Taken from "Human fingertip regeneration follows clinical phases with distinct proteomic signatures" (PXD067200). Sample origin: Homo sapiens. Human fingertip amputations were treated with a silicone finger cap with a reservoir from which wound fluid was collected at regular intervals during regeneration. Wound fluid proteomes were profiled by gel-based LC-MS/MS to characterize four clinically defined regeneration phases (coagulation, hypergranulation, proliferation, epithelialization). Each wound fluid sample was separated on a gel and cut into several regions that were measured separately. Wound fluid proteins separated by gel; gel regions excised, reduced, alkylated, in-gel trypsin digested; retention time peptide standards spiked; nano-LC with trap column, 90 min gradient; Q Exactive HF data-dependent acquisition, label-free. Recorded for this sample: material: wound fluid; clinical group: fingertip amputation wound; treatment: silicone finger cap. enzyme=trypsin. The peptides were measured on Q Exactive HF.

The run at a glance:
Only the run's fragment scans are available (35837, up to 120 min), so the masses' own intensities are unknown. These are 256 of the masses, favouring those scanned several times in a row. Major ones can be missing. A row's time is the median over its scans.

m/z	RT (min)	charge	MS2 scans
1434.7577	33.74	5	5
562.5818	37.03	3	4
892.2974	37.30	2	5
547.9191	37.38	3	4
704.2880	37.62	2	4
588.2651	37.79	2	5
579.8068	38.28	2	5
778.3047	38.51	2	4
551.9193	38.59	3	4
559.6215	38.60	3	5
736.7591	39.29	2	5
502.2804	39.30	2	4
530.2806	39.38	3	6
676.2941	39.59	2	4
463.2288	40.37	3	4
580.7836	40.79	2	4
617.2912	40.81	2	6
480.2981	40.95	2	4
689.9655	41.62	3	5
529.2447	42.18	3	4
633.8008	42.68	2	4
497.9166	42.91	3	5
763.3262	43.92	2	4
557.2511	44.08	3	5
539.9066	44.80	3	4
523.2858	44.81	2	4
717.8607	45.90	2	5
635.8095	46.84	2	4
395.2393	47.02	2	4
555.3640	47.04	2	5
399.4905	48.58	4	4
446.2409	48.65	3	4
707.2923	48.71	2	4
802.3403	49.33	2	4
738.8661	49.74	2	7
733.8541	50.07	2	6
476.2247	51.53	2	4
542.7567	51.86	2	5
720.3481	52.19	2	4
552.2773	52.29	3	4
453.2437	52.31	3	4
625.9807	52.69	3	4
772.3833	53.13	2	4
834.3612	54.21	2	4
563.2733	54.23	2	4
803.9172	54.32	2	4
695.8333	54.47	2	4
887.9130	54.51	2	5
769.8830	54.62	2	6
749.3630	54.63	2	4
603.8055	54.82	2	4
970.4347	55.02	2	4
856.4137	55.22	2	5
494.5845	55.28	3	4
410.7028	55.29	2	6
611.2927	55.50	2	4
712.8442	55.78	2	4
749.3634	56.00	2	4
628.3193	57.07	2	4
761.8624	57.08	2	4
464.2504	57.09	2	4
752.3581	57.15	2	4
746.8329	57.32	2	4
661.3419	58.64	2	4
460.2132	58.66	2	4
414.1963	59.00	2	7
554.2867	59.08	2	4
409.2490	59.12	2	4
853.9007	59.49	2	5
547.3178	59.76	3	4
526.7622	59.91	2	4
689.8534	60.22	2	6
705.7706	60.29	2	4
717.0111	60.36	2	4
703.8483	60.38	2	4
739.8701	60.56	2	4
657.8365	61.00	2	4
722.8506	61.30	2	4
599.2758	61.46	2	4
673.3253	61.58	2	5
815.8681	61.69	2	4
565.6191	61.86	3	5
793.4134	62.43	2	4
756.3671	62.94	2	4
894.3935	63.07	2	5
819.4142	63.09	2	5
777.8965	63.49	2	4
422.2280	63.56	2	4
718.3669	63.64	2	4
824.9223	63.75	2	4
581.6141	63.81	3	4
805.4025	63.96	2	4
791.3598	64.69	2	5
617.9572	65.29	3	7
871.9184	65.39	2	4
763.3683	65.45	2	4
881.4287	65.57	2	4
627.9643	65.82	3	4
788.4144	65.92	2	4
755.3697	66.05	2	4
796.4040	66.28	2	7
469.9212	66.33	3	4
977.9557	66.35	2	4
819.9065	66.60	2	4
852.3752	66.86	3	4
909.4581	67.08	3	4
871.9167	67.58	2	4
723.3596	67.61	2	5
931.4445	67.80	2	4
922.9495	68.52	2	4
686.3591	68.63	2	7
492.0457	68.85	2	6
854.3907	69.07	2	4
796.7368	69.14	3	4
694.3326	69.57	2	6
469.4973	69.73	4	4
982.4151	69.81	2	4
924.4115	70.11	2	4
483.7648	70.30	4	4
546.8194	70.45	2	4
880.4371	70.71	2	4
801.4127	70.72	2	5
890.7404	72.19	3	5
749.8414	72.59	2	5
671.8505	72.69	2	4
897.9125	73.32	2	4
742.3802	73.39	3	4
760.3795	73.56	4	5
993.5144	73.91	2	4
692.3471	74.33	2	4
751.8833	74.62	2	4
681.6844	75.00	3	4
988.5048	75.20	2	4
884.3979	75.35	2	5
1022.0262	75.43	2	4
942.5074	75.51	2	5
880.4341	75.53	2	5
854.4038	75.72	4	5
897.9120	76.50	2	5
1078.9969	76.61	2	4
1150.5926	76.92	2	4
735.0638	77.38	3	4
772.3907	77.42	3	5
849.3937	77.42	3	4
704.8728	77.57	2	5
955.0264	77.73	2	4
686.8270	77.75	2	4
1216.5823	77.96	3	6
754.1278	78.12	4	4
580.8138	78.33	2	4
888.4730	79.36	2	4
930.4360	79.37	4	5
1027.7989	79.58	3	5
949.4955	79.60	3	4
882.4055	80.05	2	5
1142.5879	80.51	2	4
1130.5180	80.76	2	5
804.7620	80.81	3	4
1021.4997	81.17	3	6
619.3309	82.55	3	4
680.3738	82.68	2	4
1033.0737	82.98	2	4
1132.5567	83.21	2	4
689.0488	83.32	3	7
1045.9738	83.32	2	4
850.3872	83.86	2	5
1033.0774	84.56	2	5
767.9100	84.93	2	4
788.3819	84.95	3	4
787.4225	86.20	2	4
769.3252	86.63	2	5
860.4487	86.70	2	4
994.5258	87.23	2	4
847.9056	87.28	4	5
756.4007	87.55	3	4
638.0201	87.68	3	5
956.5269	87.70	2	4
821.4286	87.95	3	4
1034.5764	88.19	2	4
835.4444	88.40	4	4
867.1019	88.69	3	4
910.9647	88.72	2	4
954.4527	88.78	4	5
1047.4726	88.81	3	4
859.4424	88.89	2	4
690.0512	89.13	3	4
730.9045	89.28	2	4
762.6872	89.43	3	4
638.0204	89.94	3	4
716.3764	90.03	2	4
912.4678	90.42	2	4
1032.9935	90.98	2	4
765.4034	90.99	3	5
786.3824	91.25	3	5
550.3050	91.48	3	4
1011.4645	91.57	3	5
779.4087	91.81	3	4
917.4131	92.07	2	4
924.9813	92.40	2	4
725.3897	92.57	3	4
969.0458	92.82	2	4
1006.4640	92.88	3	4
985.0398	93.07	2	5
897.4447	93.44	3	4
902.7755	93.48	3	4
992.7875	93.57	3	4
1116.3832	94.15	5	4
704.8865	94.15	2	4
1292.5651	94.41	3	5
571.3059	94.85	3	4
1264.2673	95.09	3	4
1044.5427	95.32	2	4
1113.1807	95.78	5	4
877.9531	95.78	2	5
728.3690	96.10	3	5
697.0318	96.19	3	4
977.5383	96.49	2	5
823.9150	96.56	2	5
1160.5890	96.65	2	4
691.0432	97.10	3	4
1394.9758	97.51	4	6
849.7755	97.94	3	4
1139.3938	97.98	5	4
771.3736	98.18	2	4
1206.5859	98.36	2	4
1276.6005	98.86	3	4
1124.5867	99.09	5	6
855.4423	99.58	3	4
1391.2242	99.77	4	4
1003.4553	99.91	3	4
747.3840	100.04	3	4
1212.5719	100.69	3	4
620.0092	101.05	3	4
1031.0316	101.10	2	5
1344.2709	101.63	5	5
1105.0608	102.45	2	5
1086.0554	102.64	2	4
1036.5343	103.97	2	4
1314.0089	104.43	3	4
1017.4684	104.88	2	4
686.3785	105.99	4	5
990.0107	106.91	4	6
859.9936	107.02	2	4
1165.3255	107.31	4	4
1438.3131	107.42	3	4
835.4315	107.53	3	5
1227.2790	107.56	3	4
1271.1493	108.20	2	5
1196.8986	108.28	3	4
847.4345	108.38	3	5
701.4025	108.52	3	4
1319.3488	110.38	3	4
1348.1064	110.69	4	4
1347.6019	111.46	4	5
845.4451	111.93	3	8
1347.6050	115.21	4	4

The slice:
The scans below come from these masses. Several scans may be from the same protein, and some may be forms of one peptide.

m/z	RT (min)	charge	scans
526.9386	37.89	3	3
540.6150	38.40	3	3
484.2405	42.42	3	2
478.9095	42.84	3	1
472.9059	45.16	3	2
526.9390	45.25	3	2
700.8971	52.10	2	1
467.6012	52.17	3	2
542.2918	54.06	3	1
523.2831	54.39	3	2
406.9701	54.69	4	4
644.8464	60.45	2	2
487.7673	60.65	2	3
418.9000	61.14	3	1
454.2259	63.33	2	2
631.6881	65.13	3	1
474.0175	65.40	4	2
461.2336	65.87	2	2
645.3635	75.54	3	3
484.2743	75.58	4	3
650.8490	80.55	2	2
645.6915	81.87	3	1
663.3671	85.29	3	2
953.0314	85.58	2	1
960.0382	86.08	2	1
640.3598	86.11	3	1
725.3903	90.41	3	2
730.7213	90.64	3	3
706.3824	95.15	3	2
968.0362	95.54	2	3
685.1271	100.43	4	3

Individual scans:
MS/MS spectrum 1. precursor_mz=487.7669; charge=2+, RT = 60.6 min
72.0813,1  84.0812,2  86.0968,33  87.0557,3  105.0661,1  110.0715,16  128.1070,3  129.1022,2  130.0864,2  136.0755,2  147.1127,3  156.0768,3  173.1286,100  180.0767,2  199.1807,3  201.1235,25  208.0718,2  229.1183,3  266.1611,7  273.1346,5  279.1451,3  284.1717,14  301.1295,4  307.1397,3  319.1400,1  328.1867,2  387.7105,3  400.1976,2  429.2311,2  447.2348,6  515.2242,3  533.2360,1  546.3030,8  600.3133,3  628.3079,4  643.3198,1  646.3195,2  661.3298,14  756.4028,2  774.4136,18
Candidate: SIIDVYHK (0.99)
Source protein: Protein S100-A8 (S100A8, P05109)
Annotation:
72.0813,V immonium
84.0812,K-17 immonium
86.0968,L/I immonium
110.0715,H immonium
129.1022,y1-18
130.0864,y1-17
136.0755,Y immonium
147.1127,y1
173.1286,a2
201.1235,b2
229.1183,int(ID)
266.1611,y2-18
273.1346,int(YH-28)
284.1717,y2
301.1295,int(YH)
328.1867,int(IDV)
387.7105,y6(2+)
400.1976,int(VYH)
429.2311,b4
447.2348,y3
515.2242,int(DVYH)
546.3030,y4
643.3198,y5-18
661.3298,y5
756.4028,y6-18
774.4136,y6

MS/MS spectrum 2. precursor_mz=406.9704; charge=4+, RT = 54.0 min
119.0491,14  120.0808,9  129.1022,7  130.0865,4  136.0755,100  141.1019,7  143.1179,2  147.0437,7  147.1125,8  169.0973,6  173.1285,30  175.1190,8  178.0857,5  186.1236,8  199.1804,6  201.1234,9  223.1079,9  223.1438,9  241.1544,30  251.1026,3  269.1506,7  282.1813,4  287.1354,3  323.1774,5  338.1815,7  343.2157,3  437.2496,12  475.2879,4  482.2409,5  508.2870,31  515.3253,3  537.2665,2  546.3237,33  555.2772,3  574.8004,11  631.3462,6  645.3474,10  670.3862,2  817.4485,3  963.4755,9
Candidate: YSLIK(+57.02)GNFHAVYR (0.75)
Source protein: Protein S100-A8 (S100A8, P05109), if the peptide is right
Annotation:
120.0808,F immonium
136.0755,Y immonium
173.1285,int(SL-28)
175.1190,y1
201.1234,int(SL)
223.1079,a2
251.1026,b2
323.1774,y5(2+)
338.1815,y2
437.2496,y3
482.2409,y8(2+)
508.2870,y4
574.8004,y9(2+)
631.3462,y10(2+)
645.3474,y5
963.4755,y8

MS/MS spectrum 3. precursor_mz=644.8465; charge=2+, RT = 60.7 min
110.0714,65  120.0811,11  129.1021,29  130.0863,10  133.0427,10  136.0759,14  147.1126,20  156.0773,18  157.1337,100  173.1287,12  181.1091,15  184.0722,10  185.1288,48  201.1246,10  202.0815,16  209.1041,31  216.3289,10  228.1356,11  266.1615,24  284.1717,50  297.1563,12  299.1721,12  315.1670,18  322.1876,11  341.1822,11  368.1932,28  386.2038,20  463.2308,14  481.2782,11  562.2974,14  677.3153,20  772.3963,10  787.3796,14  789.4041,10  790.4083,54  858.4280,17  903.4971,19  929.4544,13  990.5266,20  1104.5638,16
Candidate: unassigned

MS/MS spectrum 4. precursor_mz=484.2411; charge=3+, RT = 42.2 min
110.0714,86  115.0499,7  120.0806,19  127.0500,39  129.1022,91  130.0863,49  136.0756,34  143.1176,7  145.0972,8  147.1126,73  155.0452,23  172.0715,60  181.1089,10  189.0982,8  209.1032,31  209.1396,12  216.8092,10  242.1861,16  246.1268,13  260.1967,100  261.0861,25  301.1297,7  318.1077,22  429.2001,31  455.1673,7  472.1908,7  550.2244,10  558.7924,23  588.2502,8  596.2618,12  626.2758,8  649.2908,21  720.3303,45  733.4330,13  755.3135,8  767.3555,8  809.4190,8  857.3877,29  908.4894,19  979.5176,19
Candidate: GNFH(+15.99)AVYRDDLK (0.35)
Source protein: Protein S100-A8 (S100A8, P05109), if the peptide is right
Annotation:
110.0714,H immonium
120.0806,F immonium
129.1022,y1-18
130.0863,y1-17
136.0756,Y immonium
147.1126,y1
155.0452,b2-17
172.0715,b2
242.1861,y2-18
260.1967,y2
301.1297,b3-18
455.1673,b4-17
472.1908,b4
550.2244,int(YRDD)
596.2618,b10(2+)
809.4190,y6
908.4894,y7
979.5176,y8

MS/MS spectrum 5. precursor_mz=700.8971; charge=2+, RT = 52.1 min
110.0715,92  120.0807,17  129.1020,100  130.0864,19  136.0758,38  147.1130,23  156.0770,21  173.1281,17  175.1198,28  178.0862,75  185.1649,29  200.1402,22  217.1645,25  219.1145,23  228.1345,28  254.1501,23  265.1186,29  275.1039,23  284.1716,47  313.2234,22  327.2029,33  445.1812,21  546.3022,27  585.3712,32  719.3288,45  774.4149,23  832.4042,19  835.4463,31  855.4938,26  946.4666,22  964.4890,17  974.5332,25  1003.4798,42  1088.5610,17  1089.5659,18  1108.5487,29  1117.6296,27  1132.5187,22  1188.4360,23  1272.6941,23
Compared with scan 1, this peptide measures about 426.26 Da heavier. Recurring here: scan 1's y1, y2, y4 and y6. Moved by the same mass: that scan's b4 to 855.4938 (b8 here).
Candidate: KALNSIIDVYHK (0.99)
Source protein: Protein S100-A8 (S100A8, P05109)
Annotation:
110.0715,H immonium
129.1020,y1-18
130.0864,y1-17
136.0758,Y immonium
147.1130,y1
200.1402,b2
284.1716,y2
313.2234,b3
546.3022,y4
774.4149,y6
855.4938,b8
974.5332,y8
1117.6296,b10
1272.6941,y11

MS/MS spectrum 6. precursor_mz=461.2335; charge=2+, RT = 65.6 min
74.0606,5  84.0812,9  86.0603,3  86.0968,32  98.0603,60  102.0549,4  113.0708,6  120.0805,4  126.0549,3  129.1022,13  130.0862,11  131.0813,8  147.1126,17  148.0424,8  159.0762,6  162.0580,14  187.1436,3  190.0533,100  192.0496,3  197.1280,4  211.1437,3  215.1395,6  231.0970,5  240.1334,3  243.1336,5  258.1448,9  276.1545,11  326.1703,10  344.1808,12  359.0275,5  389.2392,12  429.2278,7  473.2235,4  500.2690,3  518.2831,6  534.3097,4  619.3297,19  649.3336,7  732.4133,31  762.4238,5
Candidate: (+42.01)-M(+15.99)LTELEK (0.99)
Source protein: Protein S100-A8 (S100A8, P05109)
Annotation:
74.0606,T immonium
84.0812,K-17 immonium
86.0968,L/I immonium
102.0549,E immonium
129.1022,y1-18
130.0862,y1-17
147.1126,y1
162.0580,a1
187.1436,int(LT-28)
190.0533,b1
197.1280,int(LT-18)
215.1395,int(LT)
231.0970,int(TE)
243.1336,int(EL)
258.1448,y2-18
276.1545,y2
326.1703,int(LTE-18)
344.1808,int(LTE)
389.2392,y3
473.2235,int(TELE)
500.2690,y4-18
518.2831,y4
619.3297,y5
732.4133,y6

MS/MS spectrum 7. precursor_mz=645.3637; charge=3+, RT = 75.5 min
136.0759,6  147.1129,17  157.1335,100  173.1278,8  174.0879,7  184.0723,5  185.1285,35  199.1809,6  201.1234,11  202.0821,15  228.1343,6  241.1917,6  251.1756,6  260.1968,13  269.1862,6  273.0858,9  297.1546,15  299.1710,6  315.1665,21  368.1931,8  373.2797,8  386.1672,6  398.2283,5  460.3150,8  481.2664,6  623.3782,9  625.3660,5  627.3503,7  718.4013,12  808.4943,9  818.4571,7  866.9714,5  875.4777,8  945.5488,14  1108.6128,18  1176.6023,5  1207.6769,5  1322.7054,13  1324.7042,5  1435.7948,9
Candidate: ALNSIIDVYHK(+57.02)YSLIK (0.85)
Source protein: Protein S100-A8 (S100A8, P05109)
Annotation:
136.0759,Y immonium
147.1129,y1
157.1335,a2
173.1278,int(SI-28)
174.0879,int(NS-28)
184.0723,int(NS-18)
185.1285,b2
201.1234,int(SI)
202.0821,int(NS)
228.1343,int(LN)
260.1968,y2
297.1546,int(LNS-18)
299.1710,b3
315.1665,int(LNS)
368.1931,b4-18
373.2797,y3
460.3150,y4
623.3782,y5
718.4013,y11(2+)
808.4943,y6
818.4571,y13(2+)
866.9714,y14-17(2+)
875.4777,y14(2+)
945.5488,y7
1108.6128,y8
1207.6769,y9
1322.7054,y10
1435.7948,y11

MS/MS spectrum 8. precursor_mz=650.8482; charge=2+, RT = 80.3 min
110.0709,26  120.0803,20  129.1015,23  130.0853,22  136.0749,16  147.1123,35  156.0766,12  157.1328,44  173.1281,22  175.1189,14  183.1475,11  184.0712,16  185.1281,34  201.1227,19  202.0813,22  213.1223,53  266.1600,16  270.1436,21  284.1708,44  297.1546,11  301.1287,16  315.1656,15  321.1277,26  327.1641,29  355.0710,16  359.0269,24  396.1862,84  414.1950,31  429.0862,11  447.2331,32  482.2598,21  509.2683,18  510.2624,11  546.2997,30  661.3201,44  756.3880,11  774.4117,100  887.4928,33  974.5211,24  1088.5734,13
Against scan 5, this peptide measures about 100.10 Da lighter. The peaks in common include that scan's y1, y2, y4, y6 and y8. Shifted by that mass: scan 5's b3 to 213.1223 (b2 here).
Candidate: (+27.99)-ALNSIIDVYHK (0.90)
Source protein: Protein S100-A8 (S100A8, P05109)
Annotation:
110.0709,H immonium
129.1015,y1-18
130.0853,y1-17
136.0749,Y immonium
147.1123,y1
173.1281,int(SI-28)
184.0712,int(NS-18)
185.1281,a2
201.1227,int(SI)
202.0813,int(NS)
213.1223,b2
266.1600,y2-18
284.1708,y2
297.1546,int(LNS-18)
301.1287,int(YH)
315.1656,int(LNS)
327.1641,b3
396.1862,b4-18
414.1950,b4
447.2331,y3
509.2683,b5-18
546.2997,y4
661.3201,y5
774.4117,y6
887.4928,y7
974.5211,y8
1088.5734,y9

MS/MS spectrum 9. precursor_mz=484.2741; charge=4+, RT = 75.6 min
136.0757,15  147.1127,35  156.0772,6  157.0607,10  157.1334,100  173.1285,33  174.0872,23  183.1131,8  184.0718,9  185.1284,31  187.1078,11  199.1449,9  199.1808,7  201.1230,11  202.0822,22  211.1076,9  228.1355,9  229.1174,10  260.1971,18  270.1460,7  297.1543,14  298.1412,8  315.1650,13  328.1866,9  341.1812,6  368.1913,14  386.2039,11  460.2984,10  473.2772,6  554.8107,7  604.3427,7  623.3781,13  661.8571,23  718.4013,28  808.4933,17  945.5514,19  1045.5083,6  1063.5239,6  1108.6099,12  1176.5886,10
Same neutral mass as scan 7, in a different charge state and at about the same time. Shared peaks include scan 7's b2, y1, y2, y5, y6, y7, y8 and y11(2+).
Candidate: ALNSIIDVYHK(+57.02)YSLIK (0.85)
Source protein: Protein S100-A8 (S100A8, P05109)
Annotation:
136.0757,Y immonium
147.1127,y1
157.1334,a2
173.1285,int(SI-28)
174.0872,int(NS-28)
183.1131,int(SI-18)
184.0718,int(NS-18)
185.1284,b2
201.1230,int(SI)
202.0822,int(NS)
228.1355,int(LN)
229.1174,int(ID)
260.1971,y2
297.1543,int(LNS-18)
315.1650,int(LNS)
328.1866,int(IDV)
368.1913,b4-18
386.2039,b4
473.2772,y7(2+)
554.8107,y8(2+)
604.3427,y9(2+)
623.3781,y5
661.8571,y10(2+)
718.4013,y11(2+)
808.4933,y6
945.5514,y7
1108.6099,y8

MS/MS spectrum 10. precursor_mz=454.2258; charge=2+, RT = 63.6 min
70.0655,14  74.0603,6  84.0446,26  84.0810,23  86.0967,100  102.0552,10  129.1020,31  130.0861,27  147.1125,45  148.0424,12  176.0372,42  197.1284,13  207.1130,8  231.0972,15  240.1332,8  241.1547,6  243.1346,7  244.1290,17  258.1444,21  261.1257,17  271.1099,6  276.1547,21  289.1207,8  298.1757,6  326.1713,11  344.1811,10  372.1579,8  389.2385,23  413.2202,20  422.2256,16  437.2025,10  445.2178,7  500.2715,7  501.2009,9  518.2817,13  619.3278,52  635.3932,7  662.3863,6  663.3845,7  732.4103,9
Against scan 6, the neutral mass is about 14.02 Da lighter. Shared peaks include that scan's y1, y2, y3, y4, y5 and y6. Moved by the same mass: that scan's b1 to 176.0372.
Candidate: (+27.99)-M(+15.99)LTELEK (0.90)
Source protein: Protein S100-A8 (S100A8, P05109)
Annotation:
74.0603,T immonium
84.0446,E-18 immonium
84.0810,K-17 immonium
86.0967,L/I immonium
102.0552,E immonium
129.1020,y1-18
130.0861,y1-17
147.1125,y1
148.0424,a1
176.0372,b1
231.0972,int(TE)
243.1346,int(EL)
258.1444,y2-18
261.1257,a2
271.1099,b2-18
276.1547,y2
289.1207,b2
326.1713,b3-64
344.1811,int(LTE)
372.1579,b3-18
389.2385,y3
422.2256,precursor-64(2+)
445.2178,precursor-18(2+)
500.2715,y4-18
501.2009,b4-18
518.2817,y4
619.3278,y5
732.4103,y6

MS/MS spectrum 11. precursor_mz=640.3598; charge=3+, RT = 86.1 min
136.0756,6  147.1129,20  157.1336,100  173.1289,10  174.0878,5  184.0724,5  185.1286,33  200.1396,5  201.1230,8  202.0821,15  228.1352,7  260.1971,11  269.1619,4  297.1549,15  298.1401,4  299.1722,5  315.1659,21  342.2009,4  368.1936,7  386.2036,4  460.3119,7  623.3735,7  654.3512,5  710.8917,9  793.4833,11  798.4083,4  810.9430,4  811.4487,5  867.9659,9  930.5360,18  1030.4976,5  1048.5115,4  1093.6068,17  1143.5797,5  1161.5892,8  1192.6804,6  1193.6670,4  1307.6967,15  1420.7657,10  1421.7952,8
Against scan 9, the neutral mass is about 15.01 Da lighter. The peaks in common include that scan's b2, b4, y1, y2 and y5. Moved by the same mass, divided by the ion's charge: that scan's y6 to 793.4833, y7 to 930.5360, y8 to 1093.6068, y10(2+) to 654.3512, y11(2+) to 710.8917.
Candidate: ALNSIIDVYHK(+42.01)YSLIK (0.90)
Source protein: Protein S100-A8 (S100A8, P05109)
Annotation:
136.0756,Y immonium
147.1129,y1
157.1336,a2
173.1289,int(SI-28)
174.0878,int(NS-28)
184.0724,int(NS-18)
185.1286,b2
200.1396,int(LN-28)
201.1230,int(SI)
202.0821,int(NS)
228.1352,int(LN)
260.1971,y2
297.1549,int(LNS-18)
299.1722,b3
315.1659,int(LNS)
342.2009,int(IID)
368.1936,b4-18
386.2036,b4
460.3119,y4
623.3735,y5
654.3512,y10(2+)
710.8917,y11(2+)
793.4833,y6
810.9430,y13(2+)
811.4487,y13(2+) 13C
867.9659,y14(2+)
930.5360,y7
1093.6068,y8
1192.6804,y9
1307.6967,y10
1420.7657,y11

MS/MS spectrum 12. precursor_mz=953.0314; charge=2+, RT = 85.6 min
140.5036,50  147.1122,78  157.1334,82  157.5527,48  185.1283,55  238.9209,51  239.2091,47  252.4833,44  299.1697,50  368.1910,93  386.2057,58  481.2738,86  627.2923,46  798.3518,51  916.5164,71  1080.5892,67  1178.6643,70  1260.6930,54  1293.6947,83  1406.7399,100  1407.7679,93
Relative to scan 9, this peptide measures about 29.02 Da lighter. The peaks in common include scan 9's b2, b4 and y1. Shifted by that mass: scan 9's y7 to 916.5164.
Candidate: ALNSIIDVYHKYS(+27.99)LIK (0.60) or ALNSIIDVYHK(+27.99)YSLIK (0.25)
The fragments leave the site open.
Source protein: Protein S100-A8 (S100A8, P05109)
Annotation, taking the likeliest candidate:
147.1122,y1
157.1334,a2
185.1283,b2
299.1697,b3
368.1910,b4-18
386.2057,b4
481.2738,b5-18
916.5164,y7
1178.6643,y9
1293.6947,y10
1406.7399,y11

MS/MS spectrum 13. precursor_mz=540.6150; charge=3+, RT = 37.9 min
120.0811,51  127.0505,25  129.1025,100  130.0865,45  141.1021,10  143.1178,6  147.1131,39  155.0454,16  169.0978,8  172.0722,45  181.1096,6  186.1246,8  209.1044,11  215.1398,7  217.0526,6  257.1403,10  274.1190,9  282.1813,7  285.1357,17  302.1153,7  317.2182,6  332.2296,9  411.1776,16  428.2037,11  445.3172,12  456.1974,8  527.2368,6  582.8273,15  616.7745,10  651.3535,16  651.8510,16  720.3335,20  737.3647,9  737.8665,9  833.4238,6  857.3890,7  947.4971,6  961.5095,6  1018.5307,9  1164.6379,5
Candidate: GNFHAVYRDDLK(+57.02)K (0.75)
Source protein: Protein S100-A8 (S100A8, P05109), if the peptide is right
Annotation:
120.0811,F immonium
129.1025,y1-18
130.0865,y1-17
147.1131,y1
155.0454,b2-17
172.0722,b2
181.1096,int(HA-28)
209.1044,int(HA)
257.1403,int(FH-28)
285.1357,int(FH)
302.1153,b3-17
332.2296,y2
428.2037,a4
445.3172,y3
456.1974,b4
527.2368,b5
582.8273,y9(2+)
651.3535,y10(2+)
651.8510,y10(2+) 13C
737.3647,b12(2+)
737.8665,b12(2+) 13C
1164.6379,y9

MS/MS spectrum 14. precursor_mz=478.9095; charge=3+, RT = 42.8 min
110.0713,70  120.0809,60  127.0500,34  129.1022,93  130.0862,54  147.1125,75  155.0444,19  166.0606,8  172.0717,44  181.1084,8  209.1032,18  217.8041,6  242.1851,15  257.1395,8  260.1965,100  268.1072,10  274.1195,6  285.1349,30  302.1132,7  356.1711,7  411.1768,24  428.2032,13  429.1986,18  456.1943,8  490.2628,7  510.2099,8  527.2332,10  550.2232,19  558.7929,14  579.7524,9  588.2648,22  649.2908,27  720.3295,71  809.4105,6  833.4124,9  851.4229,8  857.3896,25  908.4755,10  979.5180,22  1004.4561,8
Candidate: GNFHAVYRDDLK (0.99)
Source protein: Protein S100-A8 (S100A8, P05109)
Annotation:
110.0713,H immonium
120.0809,F immonium
129.1022,y1-18
130.0862,y1-17
147.1125,y1
155.0444,b2-17
172.0717,b2
181.1084,int(HA-28)
209.1032,int(HA)
242.1851,y2-18
257.1395,int(FH-28)
260.1965,y2
285.1349,int(FH)
302.1132,b3-17
356.1711,int(FHA)
428.2032,a4
456.1943,b4
490.2628,y8(2+)
510.2099,b5-17
527.2332,b5
550.2232,int(YRDD)
558.7929,y9(2+)
579.7524,b10-17(2+)
588.2648,b10(2+)
809.4105,y6
908.4755,y7
979.5180,y8

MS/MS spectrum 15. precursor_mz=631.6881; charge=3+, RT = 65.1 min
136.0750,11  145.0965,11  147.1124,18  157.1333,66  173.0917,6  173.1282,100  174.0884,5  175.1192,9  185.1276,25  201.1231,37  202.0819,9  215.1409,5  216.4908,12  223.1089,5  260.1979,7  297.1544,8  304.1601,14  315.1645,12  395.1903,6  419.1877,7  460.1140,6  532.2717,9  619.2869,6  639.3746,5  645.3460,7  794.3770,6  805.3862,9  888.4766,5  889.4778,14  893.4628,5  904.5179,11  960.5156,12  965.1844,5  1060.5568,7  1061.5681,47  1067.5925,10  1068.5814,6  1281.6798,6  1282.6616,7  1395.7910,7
Candidate: no reliable match

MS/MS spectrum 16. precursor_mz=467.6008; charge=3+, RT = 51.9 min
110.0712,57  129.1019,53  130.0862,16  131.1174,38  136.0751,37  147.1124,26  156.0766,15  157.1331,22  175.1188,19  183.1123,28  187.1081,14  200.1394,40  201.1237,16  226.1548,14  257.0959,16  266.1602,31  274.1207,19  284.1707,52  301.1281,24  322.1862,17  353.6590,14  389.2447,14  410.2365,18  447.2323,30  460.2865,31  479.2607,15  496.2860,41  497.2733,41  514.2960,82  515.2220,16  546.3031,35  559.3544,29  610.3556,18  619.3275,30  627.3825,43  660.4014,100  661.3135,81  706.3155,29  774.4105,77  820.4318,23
Same neutral mass as scan 5, in a different charge state and at about the same time. The peaks in common include that scan's b2, y1, y2, y4 and y6.
Candidate: KALNSIIDVYHK (0.99)
Source protein: Protein S100-A8 (S100A8, P05109)
Annotation:
110.0712,H immonium
129.1019,y1-18
130.0862,y1-17
136.0751,Y immonium
147.1124,y1
183.1123,b2-17
200.1394,b2
201.1237,int(SI)
266.1602,y2-18
284.1707,y2
301.1281,int(YH)
410.2365,b4-17
447.2323,y3
479.2607,y8-17(2+)
496.2860,b5-18
497.2733,b5-17
514.2960,b5
515.2220,int(DVYH)
546.3031,y4
610.3556,b6-17
619.3275,b11-17(2+)
627.3825,b6
774.4105,y6

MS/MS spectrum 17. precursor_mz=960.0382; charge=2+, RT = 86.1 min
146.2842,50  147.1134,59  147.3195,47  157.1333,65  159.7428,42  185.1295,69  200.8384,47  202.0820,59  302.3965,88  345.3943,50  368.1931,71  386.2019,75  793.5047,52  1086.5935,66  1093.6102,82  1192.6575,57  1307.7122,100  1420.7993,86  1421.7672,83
Candidate: ALNSIIDVYHK(+42.01)YSLIK (0.25)
Source protein: Protein S100-A8 (S100A8, P05109), if the peptide is right
Annotation:
147.1134,y1
157.1333,a2
185.1295,b2
202.0820,int(NS)
368.1931,b4-18
386.2019,b4
1093.6102,y8
1192.6575,y9
1307.7122,y10
1420.7993,y11

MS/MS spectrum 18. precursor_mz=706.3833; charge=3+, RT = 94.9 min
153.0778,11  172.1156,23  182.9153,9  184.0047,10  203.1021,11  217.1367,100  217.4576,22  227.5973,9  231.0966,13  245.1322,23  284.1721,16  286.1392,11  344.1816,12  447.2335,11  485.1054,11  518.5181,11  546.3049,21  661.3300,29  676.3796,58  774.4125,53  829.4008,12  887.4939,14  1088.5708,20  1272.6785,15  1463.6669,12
Relative to scan 16, this peptide measures about 716.35 Da heavier. Shared peaks include that scan's y2, y3, y4 and y6.
Candidate: MLTELEKALNSIIDVYHK (0.99)
Source protein: Protein S100-A8 (S100A8, P05109)
Annotation:
203.1021,int(TE-28)
217.1367,a2
231.0966,int(TE)
245.1322,b2
284.1721,y2
344.1816,int(LTE)
447.2335,y3
546.3049,y4
661.3300,y5
774.4125,y6
887.4939,y7
1088.5708,y9
1272.6785,y11

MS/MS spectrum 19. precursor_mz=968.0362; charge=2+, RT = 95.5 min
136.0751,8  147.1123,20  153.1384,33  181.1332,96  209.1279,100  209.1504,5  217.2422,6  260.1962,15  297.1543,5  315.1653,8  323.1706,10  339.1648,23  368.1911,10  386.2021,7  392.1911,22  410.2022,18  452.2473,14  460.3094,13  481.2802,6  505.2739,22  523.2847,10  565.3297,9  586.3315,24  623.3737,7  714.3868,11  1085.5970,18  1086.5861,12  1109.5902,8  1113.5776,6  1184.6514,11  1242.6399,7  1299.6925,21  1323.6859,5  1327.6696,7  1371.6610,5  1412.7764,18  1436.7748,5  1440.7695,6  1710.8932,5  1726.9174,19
Relative to scan 7, this peptide measures about 0.99 Da heavier. The peaks in common include scan 7's y1, y2, y4 and y5. Moved by the same mass: that scan's y8 to 1109.5902, y10 to 1323.6859, y11 to 1436.7748.
Candidate: ALNSIIDVYHK(+58.01)YSLIK (0.70)
Source protein: Protein S100-A8 (S100A8, P05109), if the peptide is right
Annotation:
136.0751,Y immonium
147.1123,y1
260.1962,y2
368.1911,b4-18
386.2021,b4
460.3094,y4
481.2802,b5-18
623.3737,y5
1109.5902,y8
1323.6859,y10
1436.7748,y11

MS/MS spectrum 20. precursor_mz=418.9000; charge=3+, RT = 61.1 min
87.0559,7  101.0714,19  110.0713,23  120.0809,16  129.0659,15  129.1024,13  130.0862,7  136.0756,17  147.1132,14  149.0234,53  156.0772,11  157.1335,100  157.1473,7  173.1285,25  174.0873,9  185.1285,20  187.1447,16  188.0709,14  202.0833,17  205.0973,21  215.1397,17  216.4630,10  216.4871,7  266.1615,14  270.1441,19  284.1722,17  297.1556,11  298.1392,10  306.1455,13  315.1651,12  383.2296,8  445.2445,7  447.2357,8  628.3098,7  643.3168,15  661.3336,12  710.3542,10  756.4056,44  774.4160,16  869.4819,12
Candidate: no peptide assigned

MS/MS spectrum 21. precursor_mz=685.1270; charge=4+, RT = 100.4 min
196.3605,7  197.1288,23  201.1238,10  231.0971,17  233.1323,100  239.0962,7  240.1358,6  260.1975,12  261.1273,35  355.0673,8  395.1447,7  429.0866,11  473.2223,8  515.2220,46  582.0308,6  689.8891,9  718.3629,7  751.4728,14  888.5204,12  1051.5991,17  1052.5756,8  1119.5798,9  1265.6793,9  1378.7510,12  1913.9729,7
Candidate: M(+15.99)LTELEKALNSIIDVYHKYSLIK (0.90)
Source protein: Protein S100-A8 (S100A8, P05109)
Annotation:
197.1288,b2-64
201.1238,int(SI)
231.0971,int(TE)
233.1323,a2
260.1975,y2
261.1273,b2
473.2223,int(TELE)
515.2220,int(DVYH)
689.8891,y11(2+)
751.4728,y6
888.5204,y7
1051.5991,y8
1265.6793,y10
1378.7510,y11

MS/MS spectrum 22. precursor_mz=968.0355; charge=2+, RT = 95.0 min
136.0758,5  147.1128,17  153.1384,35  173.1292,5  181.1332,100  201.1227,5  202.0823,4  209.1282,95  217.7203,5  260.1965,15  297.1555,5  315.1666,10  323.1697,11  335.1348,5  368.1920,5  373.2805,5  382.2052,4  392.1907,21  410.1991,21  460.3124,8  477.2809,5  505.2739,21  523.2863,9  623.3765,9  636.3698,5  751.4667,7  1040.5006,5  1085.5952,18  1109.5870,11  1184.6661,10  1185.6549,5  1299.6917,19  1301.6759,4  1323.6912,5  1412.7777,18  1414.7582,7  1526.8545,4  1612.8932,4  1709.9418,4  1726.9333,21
Candidate: unassigned

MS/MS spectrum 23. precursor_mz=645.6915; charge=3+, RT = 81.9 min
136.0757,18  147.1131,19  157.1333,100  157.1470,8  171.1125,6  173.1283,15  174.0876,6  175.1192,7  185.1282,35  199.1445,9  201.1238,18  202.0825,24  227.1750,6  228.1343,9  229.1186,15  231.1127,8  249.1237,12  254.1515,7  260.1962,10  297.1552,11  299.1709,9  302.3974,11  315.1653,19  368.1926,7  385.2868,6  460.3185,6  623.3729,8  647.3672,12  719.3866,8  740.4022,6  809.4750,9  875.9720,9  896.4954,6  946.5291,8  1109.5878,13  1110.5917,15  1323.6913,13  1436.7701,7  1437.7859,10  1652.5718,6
Against scan 7, the neutral mass is about 0.98 Da heavier. Recurring here: that scan's b2, b3, y1, y2, y4 and y5. Shifted by that mass: scan 7's y6 to 809.4750, y7 to 946.5291, y8 to 1109.5878, y10 to 1323.6913, y11 to 1436.7701.
Candidate: ALNSIIDVYHK(+58.01)YSLIK (0.75)
Source protein: Protein S100-A8 (S100A8, P05109), if the peptide is right
Annotation:
136.0757,Y immonium
147.1131,y1
157.1333,a2
173.1283,int(SI-28)
174.0876,int(NS-28)
185.1282,b2
201.1238,int(SI)
202.0825,int(NS)
227.1750,int(II)
228.1343,int(LN)
229.1186,int(ID)
260.1962,y2
297.1552,int(LNS-18)
299.1709,b3
315.1653,int(LNS)
368.1926,b4-18
460.3185,y4
623.3729,y5
809.4750,y6
875.9720,y14(2+)
946.5291,y7
1109.5878,y8
1110.5917,y8 13C
1323.6913,y10
1436.7701,y11
1437.7859,y11 13C

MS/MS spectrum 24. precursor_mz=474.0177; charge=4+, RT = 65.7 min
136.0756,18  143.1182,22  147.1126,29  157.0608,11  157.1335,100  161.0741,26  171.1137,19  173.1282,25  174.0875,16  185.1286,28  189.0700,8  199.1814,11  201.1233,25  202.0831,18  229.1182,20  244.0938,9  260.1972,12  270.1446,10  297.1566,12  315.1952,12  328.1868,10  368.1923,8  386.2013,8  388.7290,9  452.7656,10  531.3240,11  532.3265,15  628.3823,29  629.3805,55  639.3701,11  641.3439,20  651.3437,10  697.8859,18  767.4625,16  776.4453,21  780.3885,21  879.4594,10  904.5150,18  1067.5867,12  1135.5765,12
Candidate: unidentified

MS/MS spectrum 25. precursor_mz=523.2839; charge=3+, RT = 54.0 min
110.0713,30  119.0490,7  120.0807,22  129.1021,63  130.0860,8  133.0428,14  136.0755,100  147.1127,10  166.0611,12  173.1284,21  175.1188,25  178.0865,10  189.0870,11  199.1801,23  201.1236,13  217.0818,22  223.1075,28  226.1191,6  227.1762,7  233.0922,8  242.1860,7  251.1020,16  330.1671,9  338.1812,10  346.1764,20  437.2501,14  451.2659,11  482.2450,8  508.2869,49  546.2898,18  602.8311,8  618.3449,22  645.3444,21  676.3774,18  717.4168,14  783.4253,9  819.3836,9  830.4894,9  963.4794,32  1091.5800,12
Candidate: YSLIKGNFHAVYR (0.99)
Source protein: Protein S100-A8 (S100A8, P05109)
Annotation:
110.0713,H immonium
120.0807,F immonium
136.0755,Y immonium
173.1284,int(SL-28)
175.1188,y1
199.1801,int(LI-28)
201.1236,int(SL)
223.1075,a2
227.1762,int(LI)
233.0922,b2-18
242.1860,int(IK)
251.1020,b2
338.1812,y2
346.1764,b3-18
437.2501,y3
482.2450,y8(2+)
508.2869,y4
546.2898,y9(2+)
602.8311,y10(2+)
645.3444,y5
963.4794,y8
1091.5800,y9

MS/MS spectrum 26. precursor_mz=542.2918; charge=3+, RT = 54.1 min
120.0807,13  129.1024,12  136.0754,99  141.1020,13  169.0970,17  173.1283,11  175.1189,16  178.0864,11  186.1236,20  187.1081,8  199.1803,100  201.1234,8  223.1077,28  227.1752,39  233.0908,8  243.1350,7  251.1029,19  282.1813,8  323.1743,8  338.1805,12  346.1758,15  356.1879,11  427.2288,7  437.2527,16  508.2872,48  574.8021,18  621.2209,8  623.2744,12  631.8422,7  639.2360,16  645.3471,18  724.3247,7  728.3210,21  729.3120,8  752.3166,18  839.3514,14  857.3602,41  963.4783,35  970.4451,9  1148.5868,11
Relative to scan 25, this peptide measures about 57.02 Da heavier. The peaks in common include that scan's b2, y1, y2, y3, y4, y5 and y8. Moved by the same mass, divided by the ion's charge: that scan's y9 to 1148.5868, y9(2+) to 574.8021.
Candidate: YSLIK(+57.02)GNFHAVYR (0.75)
Source protein: Protein S100-A8 (S100A8, P05109), if the peptide is right
Annotation:
120.0807,F immonium
136.0754,Y immonium
173.1283,int(SL-28)
175.1189,y1
199.1803,int(LI-28)
201.1234,int(SL)
223.1077,a2
227.1752,int(LI)
233.0908,b2-18
251.1029,b2
323.1743,y5(2+)
338.1805,y2
346.1758,b3-18
437.2527,y3
508.2872,y4
574.8021,y9(2+)
645.3471,y5
963.4783,y8
1148.5868,y9

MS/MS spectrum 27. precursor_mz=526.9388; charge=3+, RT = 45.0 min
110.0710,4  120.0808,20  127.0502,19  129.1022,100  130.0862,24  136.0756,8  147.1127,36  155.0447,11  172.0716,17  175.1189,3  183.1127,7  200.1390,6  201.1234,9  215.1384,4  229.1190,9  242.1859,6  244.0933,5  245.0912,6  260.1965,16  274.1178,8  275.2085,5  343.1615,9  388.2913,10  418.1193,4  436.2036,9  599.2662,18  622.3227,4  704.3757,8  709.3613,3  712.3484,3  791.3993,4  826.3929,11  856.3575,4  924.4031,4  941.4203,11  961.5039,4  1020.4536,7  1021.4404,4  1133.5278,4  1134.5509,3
Candidate: GNFH(+15.99)AVYRDDLKK (0.35)
Source protein: Protein S100-A8 (S100A8, P05109), if the peptide is right
Annotation:
110.0710,H immonium
120.0808,F immonium
129.1022,y1-18
130.0862,y1-17
136.0756,Y immonium
147.1127,y1
155.0447,b2-17
172.0716,b2
275.2085,y2
388.2913,y3
622.3227,y10-17(2+)
704.3757,y11(2+)

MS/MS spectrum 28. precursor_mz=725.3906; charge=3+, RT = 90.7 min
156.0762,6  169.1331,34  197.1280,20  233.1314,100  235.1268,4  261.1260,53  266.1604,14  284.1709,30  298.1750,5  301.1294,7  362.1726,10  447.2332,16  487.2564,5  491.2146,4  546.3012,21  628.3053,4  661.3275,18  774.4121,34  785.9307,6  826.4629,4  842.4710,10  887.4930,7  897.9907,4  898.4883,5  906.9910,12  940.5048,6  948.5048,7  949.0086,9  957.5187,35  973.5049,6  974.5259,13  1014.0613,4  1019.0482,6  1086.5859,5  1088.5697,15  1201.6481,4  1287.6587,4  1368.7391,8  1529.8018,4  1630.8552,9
Candidate: (+57.02)-MLTELEKALNSIIDVYHK (0.25) or M(+57.02)LTELEKALNSIIDVYHK (0.25) or MLTELEK(+57.02)ALNSIIDVYHK (0.10) or MLTE(+57.02)LEKALNSIIDVYHK (0.05)
The fragments leave the site open.
Source protein: Protein S100-A8 (S100A8, P05109), if the peptide is right
Annotation, taking the likeliest candidate:
266.1604,y2-18
284.1709,y2
447.2332,y3
487.2564,b8(2+)
546.3012,y4
661.3275,y5
774.4121,y6
887.4930,y7
973.5049,b8
974.5259,y8
1086.5859,b9
1088.5697,y9
1201.6481,y10
1287.6587,b11

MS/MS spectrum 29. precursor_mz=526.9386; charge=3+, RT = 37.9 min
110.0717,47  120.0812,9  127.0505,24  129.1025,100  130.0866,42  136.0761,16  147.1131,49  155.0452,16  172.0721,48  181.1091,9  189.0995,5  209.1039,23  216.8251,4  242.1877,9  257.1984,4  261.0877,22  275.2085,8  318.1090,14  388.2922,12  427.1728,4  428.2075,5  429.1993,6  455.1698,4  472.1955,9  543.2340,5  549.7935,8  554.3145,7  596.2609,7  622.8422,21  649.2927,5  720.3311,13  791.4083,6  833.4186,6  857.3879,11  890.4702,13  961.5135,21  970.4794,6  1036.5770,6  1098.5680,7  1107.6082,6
Candidate: no peptide assigned

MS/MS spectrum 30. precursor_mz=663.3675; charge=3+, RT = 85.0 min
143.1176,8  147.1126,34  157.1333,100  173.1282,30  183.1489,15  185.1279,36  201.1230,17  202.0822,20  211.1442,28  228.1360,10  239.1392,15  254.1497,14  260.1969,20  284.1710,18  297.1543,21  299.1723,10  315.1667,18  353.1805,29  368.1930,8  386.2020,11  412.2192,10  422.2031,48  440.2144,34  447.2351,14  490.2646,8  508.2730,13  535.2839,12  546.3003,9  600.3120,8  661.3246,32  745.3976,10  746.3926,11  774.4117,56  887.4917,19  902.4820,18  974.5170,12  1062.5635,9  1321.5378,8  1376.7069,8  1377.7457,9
Candidate: LTELEKALNSIIDVYHK with an M+2 precursor (0.70) or LTELEKALN(+0.98)SIIDVYHK with an M+1 precursor (0.20)
Deamidation and a 13C precursor both add about 1 Da.
Source protein: Protein S100-A8 (S100A8, P05109)
Annotation, taking the likeliest candidate:
147.1126,y1
284.1710,y2
297.1543,int(LNS-18)
299.1723,int(ALN)
315.1667,int(LNS)
386.2020,int(ALNS)
447.2351,y3
546.3003,y4
661.3246,y5
774.4117,y6
887.4917,y7
974.5170,y8

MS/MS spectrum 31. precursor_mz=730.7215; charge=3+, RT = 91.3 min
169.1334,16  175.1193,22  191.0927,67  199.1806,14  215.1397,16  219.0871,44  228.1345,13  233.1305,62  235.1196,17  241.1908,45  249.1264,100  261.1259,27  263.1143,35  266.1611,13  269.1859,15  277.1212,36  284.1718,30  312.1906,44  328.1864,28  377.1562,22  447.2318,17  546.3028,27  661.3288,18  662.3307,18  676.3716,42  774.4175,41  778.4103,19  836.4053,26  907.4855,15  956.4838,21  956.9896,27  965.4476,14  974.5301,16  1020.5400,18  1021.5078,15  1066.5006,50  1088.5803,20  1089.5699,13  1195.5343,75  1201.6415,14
Against scan 18, the neutral mass is about 73.01 Da heavier. The peaks in common include scan 18's y2, y3, y4, y5, y6 and y9.
Candidate: M(+15.99)LTELEK(+57.02)ALNSIIDVYHK (0.50) or M(+15.99)LTE(+57.02)LEKALNSIIDVYHK (0.10) or M(+15.99)LTELE(+57.02)KALNSIIDVYHK (0.10)
The fragments leave the site open.
Source protein: Protein S100-A8 (S100A8, P05109), if the peptide is right
Annotation, taking the likeliest candidate:
233.1305,a2
261.1259,b2
266.1611,y2-18
284.1718,y2
328.1864,int(IDV)
447.2318,y3
546.3028,y4
661.3288,y5
774.4175,y6
956.9896,y16-17(2+)
974.5301,y8
1088.5803,y9
1201.6415,y10

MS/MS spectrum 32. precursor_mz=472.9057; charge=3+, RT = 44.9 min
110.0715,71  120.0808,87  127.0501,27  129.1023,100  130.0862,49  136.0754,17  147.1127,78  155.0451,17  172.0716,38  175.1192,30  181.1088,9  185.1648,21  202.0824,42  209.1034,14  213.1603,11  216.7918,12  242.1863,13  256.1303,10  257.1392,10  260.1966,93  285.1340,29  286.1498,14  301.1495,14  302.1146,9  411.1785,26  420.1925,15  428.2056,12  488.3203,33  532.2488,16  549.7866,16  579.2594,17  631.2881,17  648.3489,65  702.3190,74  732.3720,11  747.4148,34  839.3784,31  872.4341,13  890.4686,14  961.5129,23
Candidate: GNFHAVYRD(-18.01)DLK (0.45) or GNFHAVYRDD(-18.01)LK (0.45)
The fragments leave the site open.
Source protein: Protein S100-A8 (S100A8, P05109)
Annotation, taking the likeliest candidate:
110.0715,H immonium
120.0808,F immonium
129.1023,y1-18
130.0862,y1-17
136.0754,Y immonium
147.1127,y1
155.0451,b2-17
172.0716,b2
181.1088,int(HA-28)
209.1034,int(HA)
242.1863,y2-18
257.1392,int(FH-28)
260.1966,y2
285.1340,int(FH)
302.1146,b3-17
549.7866,y9(2+)
579.2594,b10(2+)
890.4686,y7
961.5129,y8

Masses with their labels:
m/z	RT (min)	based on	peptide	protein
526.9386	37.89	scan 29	unknown	-
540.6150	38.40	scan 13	GNFHAVYRDDLK(+57.02)K (uncertain)	S100A8, if the peptide is right
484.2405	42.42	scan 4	GNFH(+15.99)AVYRDDLK (only a guess)	S100A8, if the peptide is right
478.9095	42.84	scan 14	GNFHAVYRDDLK	S100A8
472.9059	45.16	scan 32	GNFHAVYRD(-18.01)DLK (site uncertain)	S100A8
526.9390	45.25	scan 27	GNFH(+15.99)AVYRDDLKK (only a guess)	S100A8, if the peptide is right
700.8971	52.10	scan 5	KALNSIIDVYHK	S100A8
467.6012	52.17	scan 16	KALNSIIDVYHK	S100A8
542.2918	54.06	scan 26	YSLIK(+57.02)GNFHAVYR (uncertain)	S100A8, if the peptide is right
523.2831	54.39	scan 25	YSLIKGNFHAVYR	S100A8
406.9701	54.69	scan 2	YSLIK(+57.02)GNFHAVYR (uncertain)	S100A8, if the peptide is right
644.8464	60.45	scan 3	unknown	-
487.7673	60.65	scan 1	SIIDVYHK	S100A8
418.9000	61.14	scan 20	unknown	-
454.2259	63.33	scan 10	(+27.99)-M(+15.99)LTELEK	S100A8
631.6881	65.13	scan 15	unknown	-
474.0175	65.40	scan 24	unknown	-
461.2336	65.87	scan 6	(+42.01)-M(+15.99)LTELEK	S100A8
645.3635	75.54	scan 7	ALNSIIDVYHK(+57.02)YSLIK	S100A8
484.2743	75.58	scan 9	ALNSIIDVYHK(+57.02)YSLIK	S100A8
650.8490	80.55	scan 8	(+27.99)-ALNSIIDVYHK	S100A8
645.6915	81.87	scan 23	ALNSIIDVYHK(+58.01)YSLIK (uncertain)	S100A8, if the peptide is right
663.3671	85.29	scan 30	LTELEKALNSIIDVYHK with an M+2 precursor (uncertain)	S100A8
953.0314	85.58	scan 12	ALNSIIDVYHKYS(+27.99)LIK (site uncertain)	S100A8
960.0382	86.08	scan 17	ALNSIIDVYHK(+42.01)YSLIK (only a guess)	S100A8, if the peptide is right
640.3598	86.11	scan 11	ALNSIIDVYHK(+42.01)YSLIK	S100A8
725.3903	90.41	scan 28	(+57.02)-MLTELEKALNSIIDVYHK (only a guess)	S100A8, if the peptide is right
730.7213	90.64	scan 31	M(+15.99)LTELEK(+57.02)ALNSIIDVYHK (uncertain)	S100A8, if the peptide is right
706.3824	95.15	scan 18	MLTELEKALNSIIDVYHK	S100A8
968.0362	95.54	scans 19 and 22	ALNSIIDVYHK(+58.01)YSLIK (uncertain)	S100A8, if the peptide is right
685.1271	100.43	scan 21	M(+15.99)LTELEKALNSIIDVYHKYSLIK	S100A8

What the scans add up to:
- Scans 1, 5, 6, 7, 8, 9, 10, 11, 12, 14, 16, 18, 21, 25, 30 and 32: 10 peptides of Protein S100-A8 (S100A8, P05109). These scans cover residues 1-35 of its 93 residues. Scans 2, 4, 13, 17, 19, 23, 26, 27, 28 and 31 may belong here too.